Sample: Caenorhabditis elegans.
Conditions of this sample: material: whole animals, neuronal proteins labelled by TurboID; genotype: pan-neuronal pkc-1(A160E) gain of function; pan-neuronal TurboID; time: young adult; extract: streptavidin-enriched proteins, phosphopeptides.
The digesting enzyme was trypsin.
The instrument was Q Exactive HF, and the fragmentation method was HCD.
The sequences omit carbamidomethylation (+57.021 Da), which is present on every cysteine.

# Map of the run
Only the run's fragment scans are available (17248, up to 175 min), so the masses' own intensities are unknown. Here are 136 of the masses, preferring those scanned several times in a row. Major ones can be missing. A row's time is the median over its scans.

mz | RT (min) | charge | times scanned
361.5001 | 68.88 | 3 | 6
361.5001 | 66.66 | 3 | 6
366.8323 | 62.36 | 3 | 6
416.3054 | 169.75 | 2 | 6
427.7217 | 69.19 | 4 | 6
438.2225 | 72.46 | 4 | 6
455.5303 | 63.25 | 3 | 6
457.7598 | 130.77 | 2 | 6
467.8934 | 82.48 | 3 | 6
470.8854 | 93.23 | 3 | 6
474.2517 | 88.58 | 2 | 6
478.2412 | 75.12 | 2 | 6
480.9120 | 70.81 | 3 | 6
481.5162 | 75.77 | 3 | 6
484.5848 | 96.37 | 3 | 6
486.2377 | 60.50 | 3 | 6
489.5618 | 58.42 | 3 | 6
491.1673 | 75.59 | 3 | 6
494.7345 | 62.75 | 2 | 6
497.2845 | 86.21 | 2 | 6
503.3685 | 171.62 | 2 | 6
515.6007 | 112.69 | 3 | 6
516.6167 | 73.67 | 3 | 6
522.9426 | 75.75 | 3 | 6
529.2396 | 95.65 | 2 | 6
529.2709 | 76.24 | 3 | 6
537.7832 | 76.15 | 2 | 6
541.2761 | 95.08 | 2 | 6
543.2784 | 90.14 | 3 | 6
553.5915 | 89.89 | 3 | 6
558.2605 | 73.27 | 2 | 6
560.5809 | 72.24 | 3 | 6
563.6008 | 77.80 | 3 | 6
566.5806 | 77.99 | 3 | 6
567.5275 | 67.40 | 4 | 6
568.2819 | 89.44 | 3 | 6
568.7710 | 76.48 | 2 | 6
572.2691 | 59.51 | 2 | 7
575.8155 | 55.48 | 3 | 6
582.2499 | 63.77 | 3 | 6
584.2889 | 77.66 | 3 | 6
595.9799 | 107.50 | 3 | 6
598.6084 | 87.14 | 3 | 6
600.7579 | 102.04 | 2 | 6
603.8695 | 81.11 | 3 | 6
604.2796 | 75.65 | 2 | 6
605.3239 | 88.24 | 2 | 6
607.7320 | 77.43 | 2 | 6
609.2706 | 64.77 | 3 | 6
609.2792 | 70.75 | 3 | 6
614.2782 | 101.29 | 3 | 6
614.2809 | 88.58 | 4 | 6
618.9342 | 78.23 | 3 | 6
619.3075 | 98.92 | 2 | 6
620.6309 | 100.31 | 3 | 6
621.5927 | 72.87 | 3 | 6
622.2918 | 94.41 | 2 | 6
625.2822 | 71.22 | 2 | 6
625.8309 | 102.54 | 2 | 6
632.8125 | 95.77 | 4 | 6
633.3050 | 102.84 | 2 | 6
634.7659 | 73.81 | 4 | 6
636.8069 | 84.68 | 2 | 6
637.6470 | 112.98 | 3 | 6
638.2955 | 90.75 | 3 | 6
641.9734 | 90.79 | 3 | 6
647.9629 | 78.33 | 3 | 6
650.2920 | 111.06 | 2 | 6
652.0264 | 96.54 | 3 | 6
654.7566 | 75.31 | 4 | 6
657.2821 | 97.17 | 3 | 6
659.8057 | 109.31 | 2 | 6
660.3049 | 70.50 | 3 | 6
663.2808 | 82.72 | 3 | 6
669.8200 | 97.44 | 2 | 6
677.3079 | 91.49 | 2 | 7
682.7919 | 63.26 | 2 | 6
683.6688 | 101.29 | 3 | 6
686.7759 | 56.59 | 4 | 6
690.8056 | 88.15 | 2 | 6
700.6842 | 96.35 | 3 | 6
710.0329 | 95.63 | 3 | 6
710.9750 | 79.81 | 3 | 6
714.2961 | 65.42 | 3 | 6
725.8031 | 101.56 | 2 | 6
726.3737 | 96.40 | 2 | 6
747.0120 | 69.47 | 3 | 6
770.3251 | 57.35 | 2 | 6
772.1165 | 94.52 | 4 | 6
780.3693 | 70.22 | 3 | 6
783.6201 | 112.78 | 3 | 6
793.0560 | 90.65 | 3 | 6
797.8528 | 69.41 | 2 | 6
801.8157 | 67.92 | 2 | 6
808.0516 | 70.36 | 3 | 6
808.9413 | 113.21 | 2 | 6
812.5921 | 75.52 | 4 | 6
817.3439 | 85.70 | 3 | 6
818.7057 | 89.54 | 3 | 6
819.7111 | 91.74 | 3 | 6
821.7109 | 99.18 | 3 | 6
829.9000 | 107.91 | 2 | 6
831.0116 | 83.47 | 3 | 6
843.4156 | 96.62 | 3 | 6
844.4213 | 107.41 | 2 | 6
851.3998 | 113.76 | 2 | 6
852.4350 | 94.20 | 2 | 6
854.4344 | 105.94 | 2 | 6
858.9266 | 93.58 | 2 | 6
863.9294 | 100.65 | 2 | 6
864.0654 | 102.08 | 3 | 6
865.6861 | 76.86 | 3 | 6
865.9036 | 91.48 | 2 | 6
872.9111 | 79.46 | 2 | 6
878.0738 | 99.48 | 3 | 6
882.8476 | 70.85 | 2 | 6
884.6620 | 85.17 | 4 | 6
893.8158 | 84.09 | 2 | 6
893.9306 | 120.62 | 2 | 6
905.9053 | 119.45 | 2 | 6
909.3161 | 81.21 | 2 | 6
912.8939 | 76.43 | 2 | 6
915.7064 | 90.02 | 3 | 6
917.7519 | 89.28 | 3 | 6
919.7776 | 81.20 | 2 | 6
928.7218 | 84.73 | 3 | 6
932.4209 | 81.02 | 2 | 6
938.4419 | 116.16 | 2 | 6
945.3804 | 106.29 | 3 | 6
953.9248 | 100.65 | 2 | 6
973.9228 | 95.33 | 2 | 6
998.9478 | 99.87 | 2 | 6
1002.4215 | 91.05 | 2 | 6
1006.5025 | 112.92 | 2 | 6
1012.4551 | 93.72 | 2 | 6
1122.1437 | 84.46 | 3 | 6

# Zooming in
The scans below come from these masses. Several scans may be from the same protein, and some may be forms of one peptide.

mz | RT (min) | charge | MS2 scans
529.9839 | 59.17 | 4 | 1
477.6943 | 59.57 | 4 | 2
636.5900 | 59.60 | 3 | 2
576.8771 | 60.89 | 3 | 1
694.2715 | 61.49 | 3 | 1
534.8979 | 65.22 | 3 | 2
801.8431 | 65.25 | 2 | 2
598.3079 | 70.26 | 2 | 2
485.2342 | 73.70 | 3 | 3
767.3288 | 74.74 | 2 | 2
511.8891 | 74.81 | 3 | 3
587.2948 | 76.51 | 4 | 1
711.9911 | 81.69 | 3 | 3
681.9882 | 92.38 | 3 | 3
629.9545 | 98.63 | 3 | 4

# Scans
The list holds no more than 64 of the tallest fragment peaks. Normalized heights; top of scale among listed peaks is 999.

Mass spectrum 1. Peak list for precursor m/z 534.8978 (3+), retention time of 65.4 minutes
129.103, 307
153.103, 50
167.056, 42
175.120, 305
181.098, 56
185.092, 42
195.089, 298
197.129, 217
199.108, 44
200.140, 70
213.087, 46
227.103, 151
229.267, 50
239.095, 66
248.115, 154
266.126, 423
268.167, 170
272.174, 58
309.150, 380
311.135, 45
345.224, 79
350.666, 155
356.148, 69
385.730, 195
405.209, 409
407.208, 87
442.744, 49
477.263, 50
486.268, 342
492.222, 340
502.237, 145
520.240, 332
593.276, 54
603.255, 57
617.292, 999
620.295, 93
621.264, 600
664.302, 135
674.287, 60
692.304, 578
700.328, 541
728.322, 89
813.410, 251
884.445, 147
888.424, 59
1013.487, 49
Best match: HGAPEEALT[+79.9663]PDTER
Confidence: secure, 99%
Also possible: none close
Protein: Cysteine protease atg-4.2 (atg-4.2, Q9U1N6)
Assigned peaks: 175.120 -> y1; 185.092 -> PD-CO internal; 195.089 -> b2; 199.108 -> PE-CO internal; 213.087 -> PD internal; 227.103 -> PE internal; 248.115 -> b3-H2O; 266.126 -> b3; 309.150 -> y5^2; 311.135 -> b6^2; 350.666 -> y6-H3PO4^2; 356.148 -> PEE internal; 405.209 -> y3; 407.208 -> y7-H3PO4^2; 492.222 -> b5; 502.237 -> precursor-H3PO4^3; 520.240 -> y4; 603.255 -> b6-H2O; 617.292 -> y5; 620.295 -> y11-H3PO4^2; 621.264 -> b6; 674.287 -> b7-H2O; 692.304 -> b7; 700.328 -> y6-H3PO4; 813.410 -> y7-H3PO4; 884.445 -> y8-H3PO4; 888.424 -> b9-H3PO4; 1013.487 -> y9-H3PO4

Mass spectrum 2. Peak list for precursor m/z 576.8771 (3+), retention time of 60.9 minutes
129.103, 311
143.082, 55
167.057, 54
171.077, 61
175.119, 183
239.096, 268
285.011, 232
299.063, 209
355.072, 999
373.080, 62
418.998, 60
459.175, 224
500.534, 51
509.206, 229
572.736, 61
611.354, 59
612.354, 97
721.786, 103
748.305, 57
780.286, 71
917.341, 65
Best match: STS[+79.9663]NDAGVHDDDMER
Confidence: uncertain, 50%
Also possible: S[+79.9663]TSNDAGVHDDDMER, outside chance, 25%; ST[+79.9663]SNDAGVHDDDMER, outside chance, 15%
The site of the modification is ambiguous.
Protein: p-GlycoProtein related (pgp-6, Q22656)
Assigned peaks (top candidate): 171.077 -> b2-H2O; 175.119 -> y1; 459.175 -> y7^2; 572.736 -> y10^2; 721.786 -> y13-H3PO4^2; 780.286 -> y6; 917.341 -> y7

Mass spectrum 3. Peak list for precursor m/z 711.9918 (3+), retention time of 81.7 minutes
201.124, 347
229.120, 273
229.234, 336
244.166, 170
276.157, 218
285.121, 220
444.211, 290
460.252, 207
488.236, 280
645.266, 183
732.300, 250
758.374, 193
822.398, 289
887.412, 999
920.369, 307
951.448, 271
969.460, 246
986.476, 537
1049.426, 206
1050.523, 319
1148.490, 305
Best match: VEKTDENAVVESTSSFS[+79.9663]PK
Confidence: probable, 85%
Also possible: VEKTDENAVVESTSS[+79.9663]FSPK, outside chance, 10%
The site of the modification is ambiguous.
Protein: C2H2-type domain-containing protein (pqn-21, H2KZ82)
Assigned peaks (top candidate): 201.124 -> a2; 229.120 -> b2; 244.166 -> y2; 444.211 -> b8^2; 460.252 -> y4-H3PO4; 645.266 -> y5; 732.300 -> y6; 822.398 -> y8-H3PO4; 887.412 -> b8; 920.369 -> y8; 951.448 -> y9-H3PO4; 969.460 -> b9-NH3; 986.476 -> b9; 1049.426 -> y9; 1050.523 -> y10-H3PO4; 1148.490 -> y10

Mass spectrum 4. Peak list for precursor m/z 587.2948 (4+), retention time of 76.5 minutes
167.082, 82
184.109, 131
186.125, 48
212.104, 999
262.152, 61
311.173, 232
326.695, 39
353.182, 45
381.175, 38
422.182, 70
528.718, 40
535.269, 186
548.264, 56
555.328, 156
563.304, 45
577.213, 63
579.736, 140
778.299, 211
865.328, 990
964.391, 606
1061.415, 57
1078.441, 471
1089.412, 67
Best match: unknown

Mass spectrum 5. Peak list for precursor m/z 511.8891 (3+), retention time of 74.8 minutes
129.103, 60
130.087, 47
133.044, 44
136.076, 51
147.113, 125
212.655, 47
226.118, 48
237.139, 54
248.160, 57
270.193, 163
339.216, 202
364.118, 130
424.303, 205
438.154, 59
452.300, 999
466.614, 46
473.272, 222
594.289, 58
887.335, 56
Best match: RIS[+79.9663]IPSCS[+79.9663]PQTK
Confidence: favoured, 80%
Also possible: RIS[+79.9663]IPS[+79.9663]CSPQTK, outside chance, 20%
The site of the modification is ambiguous.
Protein: G-protein coupled receptors family 3 profile domain-containing protein (gpr-158, O45500)
Assigned peaks (top candidate): 129.103 -> y1-H2O; 130.087 -> y1-NH3; 133.044 -> immonium C(cam); 147.113 -> y1; 226.118 -> PQ internal; 237.139 -> y4^2; 248.160 -> y2; 270.193 -> b2; 339.216 -> b3-H3PO4; 452.300 -> b4-H3PO4; 473.272 -> y4; 887.335 -> y7

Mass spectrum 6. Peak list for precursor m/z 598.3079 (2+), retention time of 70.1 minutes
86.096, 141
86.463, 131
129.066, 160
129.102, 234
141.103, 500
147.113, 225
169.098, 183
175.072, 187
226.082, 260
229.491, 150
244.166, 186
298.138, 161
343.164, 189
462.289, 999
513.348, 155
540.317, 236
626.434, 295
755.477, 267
Best match: SSS[+79.9663]VEIIRPK
Confidence: probable, 95%
Also possible: none close
Protein: Phosphoinositide phospholipase C (plc-1, A0A4V6M3C0)
Assigned peaks: 86.096 -> immonium L/I; 129.102 -> y1-H2O; 147.113 -> y1; 175.072 -> b2; 244.166 -> y2; 343.164 -> b4-H3PO4; 462.289 -> y8-H3PO4^2; 513.348 -> y4; 626.434 -> y5; 755.477 -> y6

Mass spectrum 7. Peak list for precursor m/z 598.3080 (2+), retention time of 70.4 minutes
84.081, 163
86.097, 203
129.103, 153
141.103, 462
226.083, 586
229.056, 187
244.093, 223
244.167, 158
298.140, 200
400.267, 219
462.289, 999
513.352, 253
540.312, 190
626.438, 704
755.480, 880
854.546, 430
Same precursor as scan 6 and at about the same time. Recurring here: that scan's y2, y4, y5 and y6.
Best match: SSS[+79.9663]VEIIRPK
Confidence: probable, 90%
Also possible: none close
Protein: Phosphoinositide phospholipase C (plc-1, A0A4V6M3C0)
Assigned peaks: 84.081 -> immonium K-NH3; 86.097 -> immonium L/I; 129.103 -> y1-H2O; 244.093 -> b3-H3PO4; 244.167 -> y2; 400.267 -> y3; 462.289 -> y8-H3PO4^2; 513.352 -> y4; 626.438 -> y5; 755.480 -> y6; 854.546 -> y7

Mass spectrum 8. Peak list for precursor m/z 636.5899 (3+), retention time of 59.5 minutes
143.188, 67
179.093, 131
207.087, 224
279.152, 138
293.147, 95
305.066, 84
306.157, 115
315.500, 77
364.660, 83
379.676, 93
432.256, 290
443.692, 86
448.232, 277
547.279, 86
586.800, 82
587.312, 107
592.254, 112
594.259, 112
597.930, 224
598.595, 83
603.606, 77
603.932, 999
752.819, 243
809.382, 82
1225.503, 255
Best match: S[+79.9663]HVAAHGDEDDFDREK
Confidence: secure, 99%
Also possible: none close
Protein: Cysteine protease atg-4.2 (atg-4.2, Q9U1N6)
Assigned peaks: 207.087 -> b2-H3PO4; 293.147 -> b6-H3PO4^2; 305.066 -> b2; 306.157 -> b3-H3PO4; 432.256 -> y3; 443.692 -> b9-H3PO4^2; 448.232 -> b5-H3PO4; 547.279 -> y4; 603.932 -> precursor-H3PO4^3; 752.819 -> y13^2; 809.382 -> y6; 1225.503 -> y10

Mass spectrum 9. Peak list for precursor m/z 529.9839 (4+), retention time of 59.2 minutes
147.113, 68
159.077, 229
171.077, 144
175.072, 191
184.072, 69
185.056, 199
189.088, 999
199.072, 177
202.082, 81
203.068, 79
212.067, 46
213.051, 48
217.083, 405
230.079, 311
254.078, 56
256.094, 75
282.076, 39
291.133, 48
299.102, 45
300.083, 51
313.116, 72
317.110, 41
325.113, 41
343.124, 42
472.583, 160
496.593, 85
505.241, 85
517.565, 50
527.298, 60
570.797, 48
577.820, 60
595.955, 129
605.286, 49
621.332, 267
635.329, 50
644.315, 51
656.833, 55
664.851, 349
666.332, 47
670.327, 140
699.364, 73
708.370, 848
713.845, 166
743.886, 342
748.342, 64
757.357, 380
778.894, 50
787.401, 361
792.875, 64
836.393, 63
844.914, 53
Best match: DTNDSASSSTEGRRPS[+79.9663]IEK
Confidence: probable, 90%
Also possible: DTNDSASSST[+79.9663]EGRRPSIEK, outside chance, 10%
The site of the modification is ambiguous.
Protein: Inositol hexakisphosphate and diphosphoinositol-pentakisphosphate kinase (F46F11.1, P91309)
Assigned peaks (top candidate): 147.113 -> y1; 159.077 -> SA internal; 175.072 -> SS internal; 185.056 -> DS-H2O internal; 189.088 -> a2; 199.072 -> b2-H2O; 202.082 -> ND-CO internal; 203.068 -> DS internal; 217.083 -> b2; 230.079 -> ND internal; 299.102 -> NDS-H2O internal; 313.116 -> b3-H2O; 317.110 -> NDS internal; 505.241 -> y13^3; 527.298 -> y9-H3PO4^2; 577.820 -> y10-H3PO4^2; 621.332 -> y11-H3PO4^2; 664.851 -> y12-H3PO4^2; 670.327 -> y11^2; 708.370 -> y13-H3PO4^2; 713.845 -> y12^2; 743.886 -> y14-H3PO4^2; 757.357 -> y13^2; 787.401 -> y15-H3PO4^2; 792.875 -> y14^2; 836.393 -> y15^2; 844.914 -> y16-H3PO4^2

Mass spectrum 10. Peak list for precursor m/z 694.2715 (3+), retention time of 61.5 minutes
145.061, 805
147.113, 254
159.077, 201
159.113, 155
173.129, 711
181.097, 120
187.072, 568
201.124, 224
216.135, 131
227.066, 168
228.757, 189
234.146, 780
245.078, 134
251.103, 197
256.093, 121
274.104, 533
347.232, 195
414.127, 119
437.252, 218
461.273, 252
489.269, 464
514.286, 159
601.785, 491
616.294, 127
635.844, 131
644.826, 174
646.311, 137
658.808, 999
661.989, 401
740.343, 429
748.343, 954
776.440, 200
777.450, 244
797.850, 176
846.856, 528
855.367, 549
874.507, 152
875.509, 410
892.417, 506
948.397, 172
Best match: SGEDDYNS[+79.9663]DDEANKNLSK
Confidence: secure, 99%
Also possible: none close
Protein: PSP proline-rich domain-containing protein (sftb-2, O16997)
Assigned peaks: 145.061 -> b2; 147.113 -> y1; 159.077 -> GE-CO internal; 173.129 -> LS-CO internal; 187.072 -> GE internal; 201.124 -> LS internal; 216.135 -> y2-H2O; 227.066 -> ED-H2O internal; 234.146 -> y2; 245.078 -> ED internal; 256.093 -> b3-H2O; 274.104 -> b3; 347.232 -> y3; 461.273 -> y4; 601.785 -> y11-H3PO4^2; 658.808 -> y12-H3PO4^2; 740.343 -> y13-H3PO4^2; 797.850 -> y14-H3PO4^2; 855.367 -> y15-H3PO4^2; 948.397 -> y17-H3PO4^2

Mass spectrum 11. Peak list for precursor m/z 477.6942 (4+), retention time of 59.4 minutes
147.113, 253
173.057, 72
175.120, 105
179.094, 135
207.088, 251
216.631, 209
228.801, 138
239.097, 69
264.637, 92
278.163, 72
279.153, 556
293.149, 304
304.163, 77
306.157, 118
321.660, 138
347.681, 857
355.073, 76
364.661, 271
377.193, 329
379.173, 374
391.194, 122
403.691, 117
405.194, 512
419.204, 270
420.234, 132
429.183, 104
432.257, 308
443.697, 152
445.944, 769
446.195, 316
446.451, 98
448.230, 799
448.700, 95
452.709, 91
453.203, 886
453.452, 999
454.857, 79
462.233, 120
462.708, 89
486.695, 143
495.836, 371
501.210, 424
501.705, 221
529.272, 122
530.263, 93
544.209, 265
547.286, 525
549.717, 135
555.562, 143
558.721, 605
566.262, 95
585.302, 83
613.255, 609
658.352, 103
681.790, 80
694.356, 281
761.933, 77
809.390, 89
Best match: S[+79.9663]HVAAHGDEDDFDREK
Confidence: secure, 99%
Also possible: none close
Protein: Cysteine protease atg-4.2 (atg-4.2, Q9U1N6)
Assigned peaks: 147.113 -> y1; 173.057 -> GD internal; 207.088 -> b2-H3PO4; 216.631 -> y3^2; 293.149 -> b6-H3PO4^2; 306.157 -> b3-H3PO4; 321.660 -> b7-H3PO4^2; 347.681 -> y5^2; 377.193 -> b4-H3PO4; 379.173 -> b8-H3PO4^2; 405.194 -> y6^2; 419.204 -> FDR internal; 432.257 -> y3; 443.697 -> b9-H3PO4^2; 448.230 -> b5-H3PO4; 453.203 -> precursor-H3PO4^4; 453.452 -> precursor-H3PO4^4 iso1; 454.857 -> y11^3; 462.708 -> y7^2; 501.210 -> b10-H3PO4^2; 529.272 -> y4-H2O; 530.263 -> y4-NH3; 547.286 -> y4; 558.721 -> b11-H3PO4^2; 613.255 -> y10^2; 681.790 -> y11^2; 694.356 -> y5

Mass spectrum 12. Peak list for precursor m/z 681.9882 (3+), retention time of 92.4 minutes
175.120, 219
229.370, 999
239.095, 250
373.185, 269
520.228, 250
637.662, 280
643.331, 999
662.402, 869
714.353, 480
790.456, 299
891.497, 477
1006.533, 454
Best match: RTDGKSS[+79.9663]PEDTQGLGFLR
Confidence: favoured, 70%
Also possible: RTDGKS[+79.9663]SPEDTQGLGFLR, outside chance, 20%
The site of the modification is ambiguous.
Protein: Inositol hexakisphosphate and diphosphoinositol-pentakisphosphate kinase (F46F11.1, P91309)
Assigned peaks (top candidate): 175.120 -> y1; 373.185 -> b3; 662.402 -> y6; 714.353 -> b7-H3PO4; 790.456 -> y7; 891.497 -> y8; 1006.533 -> y9

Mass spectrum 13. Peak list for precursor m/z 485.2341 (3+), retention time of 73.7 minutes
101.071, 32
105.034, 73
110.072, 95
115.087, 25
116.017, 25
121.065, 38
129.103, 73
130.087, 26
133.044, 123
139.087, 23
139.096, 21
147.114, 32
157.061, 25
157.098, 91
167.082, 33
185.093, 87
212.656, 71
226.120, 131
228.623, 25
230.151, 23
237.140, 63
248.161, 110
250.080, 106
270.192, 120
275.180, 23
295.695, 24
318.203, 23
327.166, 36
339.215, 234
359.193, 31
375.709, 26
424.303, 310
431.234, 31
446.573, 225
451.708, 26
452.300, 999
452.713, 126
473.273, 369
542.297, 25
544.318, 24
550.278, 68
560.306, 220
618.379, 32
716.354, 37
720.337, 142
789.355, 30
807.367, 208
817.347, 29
Best match: RIS[+79.9663]IPSCSPQTK
Confidence: secure, 99%
Also possible: none close
Protein: G-protein coupled receptors family 3 profile domain-containing protein (gpr-158, O45500)
Assigned peaks: 101.071 -> immonium Q; 129.103 -> y1-H2O; 130.087 -> y1-NH3; 133.044 -> immonium C(cam); 147.114 -> y1; 157.098 -> PS-CO internal; 167.082 -> PS-H2O internal; 185.093 -> PS internal; 226.120 -> PQ internal; 228.623 -> y4-NH3^2; 230.151 -> y2-H2O; 237.140 -> y4^2; 248.161 -> y2; 270.192 -> b2; 275.180 -> b5-H3PO4^2; 327.166 -> PQT internal; 339.215 -> b3-H3PO4; 359.193 -> y3-NH3; 452.300 -> b4-H3PO4; 452.713 -> y8^2; 473.273 -> y4; 542.297 -> y5-H2O; 550.278 -> b4; 560.306 -> y5; 716.354 -> b6-H2O; 720.337 -> y6; 789.355 -> y7-H2O; 807.367 -> y7

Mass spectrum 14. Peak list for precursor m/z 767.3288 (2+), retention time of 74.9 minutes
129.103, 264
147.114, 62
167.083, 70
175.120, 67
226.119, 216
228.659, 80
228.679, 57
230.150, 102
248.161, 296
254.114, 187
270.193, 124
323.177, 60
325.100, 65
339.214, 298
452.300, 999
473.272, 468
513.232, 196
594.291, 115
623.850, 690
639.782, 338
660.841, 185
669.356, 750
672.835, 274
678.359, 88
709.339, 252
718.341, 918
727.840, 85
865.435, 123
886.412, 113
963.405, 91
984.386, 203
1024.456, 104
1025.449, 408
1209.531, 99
Relative to scan 13, the neutral mass is about 79.96 Da heavier. Shared peaks include scan 13's b2, y1, y2 and y4.
Best match: RIS[+79.9663]IPSCS[+79.9663]PQTK
Confidence: probable, 90%
Also possible: RIS[+79.9663]IPS[+79.9663]CSPQTK, outside chance, 10%
The site of the modification is ambiguous.
Protein: G-protein coupled receptors family 3 profile domain-containing protein (gpr-158, O45500)
Assigned peaks (top candidate): 129.103 -> y1-H2O; 147.114 -> y1; 226.119 -> PQ internal; 230.150 -> y2-H2O; 248.161 -> y2; 270.193 -> b2; 339.214 -> b3-H3PO4; 452.300 -> b4-H3PO4; 473.272 -> y4; 718.341 -> precursor-H3PO4^2; 886.412 -> y8-H3PO4; 963.405 -> b8-H3PO4; 984.386 -> y8

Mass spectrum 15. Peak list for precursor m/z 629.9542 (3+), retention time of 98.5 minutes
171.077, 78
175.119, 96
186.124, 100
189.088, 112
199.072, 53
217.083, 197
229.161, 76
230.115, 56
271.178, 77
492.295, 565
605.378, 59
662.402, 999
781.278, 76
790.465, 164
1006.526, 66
Best match: TDGKSS[+79.9663]PEDTQGLGFLR
Confidence: favoured, 70%
Also possible: TDGKS[+79.9663]SPEDTQGLGFLR, outside chance, 15%
The site of the modification is ambiguous.
Protein: Inositol hexakisphosphate and diphosphoinositol-pentakisphosphate kinase (F46F11.1, P91309)
Assigned peaks (top candidate): 175.119 -> y1; 186.124 -> GK internal; 189.088 -> a2; 199.072 -> b2-H2O; 217.083 -> b2; 230.115 -> TQ internal; 271.178 -> y2-NH3; 492.295 -> y4; 605.378 -> y5; 662.402 -> y6; 790.465 -> y7; 1006.526 -> y9

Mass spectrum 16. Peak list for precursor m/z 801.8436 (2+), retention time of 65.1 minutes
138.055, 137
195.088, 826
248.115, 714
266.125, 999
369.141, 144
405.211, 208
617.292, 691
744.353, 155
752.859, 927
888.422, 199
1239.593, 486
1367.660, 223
The same neutral mass as scan 1, at another charge and at about the same time. The peaks in common include scan 1's b2, b3, y3 and y5.
Best match: HGAPEEALT[+79.9663]PDTER
Confidence: probable, 90%
Also possible: none close
Protein: Cysteine protease atg-4.2 (atg-4.2, Q9U1N6)
Assigned peaks: 195.088 -> b2; 248.115 -> b3-H2O; 266.125 -> b3; 405.211 -> y3; 617.292 -> y5; 752.859 -> precursor-H3PO4^2; 888.422 -> b9-H3PO4; 1239.593 -> y11-H3PO4; 1367.660 -> y13-H3PO4

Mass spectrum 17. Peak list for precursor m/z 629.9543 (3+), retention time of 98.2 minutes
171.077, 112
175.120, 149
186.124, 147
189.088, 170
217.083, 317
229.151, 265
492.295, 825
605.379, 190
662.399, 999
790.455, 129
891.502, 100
Best match: TDGKSS[+79.9663]PEDTQGLGFLR
Confidence: favoured, 65%
Also possible: TDGKS[+79.9663]SPEDTQGLGFLR, outside chance, 15%
The site of the modification is ambiguous.
Protein: Inositol hexakisphosphate and diphosphoinositol-pentakisphosphate kinase (F46F11.1, P91309)
Assigned peaks (top candidate): 175.120 -> y1; 186.124 -> GK internal; 189.088 -> a2; 217.083 -> b2; 492.295 -> y4; 605.379 -> y5; 662.399 -> y6; 790.455 -> y7; 891.502 -> y8

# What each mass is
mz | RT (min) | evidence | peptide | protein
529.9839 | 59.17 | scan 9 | DTNDSASSSTEGRRPS[+79.9663]IEK (site uncertain) | F46F11.1
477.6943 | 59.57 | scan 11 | S[+79.9663]HVAAHGDEDDFDREK | atg-4.2
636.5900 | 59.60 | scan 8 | S[+79.9663]HVAAHGDEDDFDREK | atg-4.2
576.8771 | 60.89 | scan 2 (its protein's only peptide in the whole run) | STS[+79.9663]NDAGVHDDDMER (site uncertain) | pgp-6 (rests on one peptide)
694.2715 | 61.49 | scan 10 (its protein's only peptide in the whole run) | SGEDDYNS[+79.9663]DDEANKNLSK | sftb-2 (rests on one peptide)
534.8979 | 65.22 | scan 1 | HGAPEEALT[+79.9663]PDTER | atg-4.2
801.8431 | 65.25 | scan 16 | HGAPEEALT[+79.9663]PDTER | atg-4.2
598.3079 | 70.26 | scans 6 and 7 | SSS[+79.9663]VEIIRPK | plc-1
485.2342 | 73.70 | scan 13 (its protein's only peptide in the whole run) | RIS[+79.9663]IPSCSPQTK | gpr-158 (rests on one peptide)
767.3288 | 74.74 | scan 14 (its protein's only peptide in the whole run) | RIS[+79.9663]IPSCS[+79.9663]PQTK (site uncertain) | gpr-158 (rests on one peptide)
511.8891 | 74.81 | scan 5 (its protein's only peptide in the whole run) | RIS[+79.9663]IPSCS[+79.9663]PQTK (site uncertain) | gpr-158 (rests on one peptide)
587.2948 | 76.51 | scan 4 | unknown | -
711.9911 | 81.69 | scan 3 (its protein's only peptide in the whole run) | VEKTDENAVVESTSSFS[+79.9663]PK (site uncertain) | pqn-21 (rests on one peptide)
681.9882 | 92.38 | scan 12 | RTDGKSS[+79.9663]PEDTQGLGFLR (site uncertain) | F46F11.1
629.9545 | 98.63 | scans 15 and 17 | TDGKSS[+79.9663]PEDTQGLGFLR (site uncertain) | F46F11.1

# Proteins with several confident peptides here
- Scans 1, 8, 11 and 16: 2 peptides of Cysteine protease atg-4.2 (atg-4.2, Q9U1N6). These scans cover residues 42-55 and 233-248 of its 521 residues.
- Scans 9, 12, 15 and 17: 3 peptides of Inositol hexakisphosphate and diphosphoinositol-pentakisphosphate kinase (F46F11.1, P91309). These scans cover residues 543-560 and 954-972 of its 1323 residues.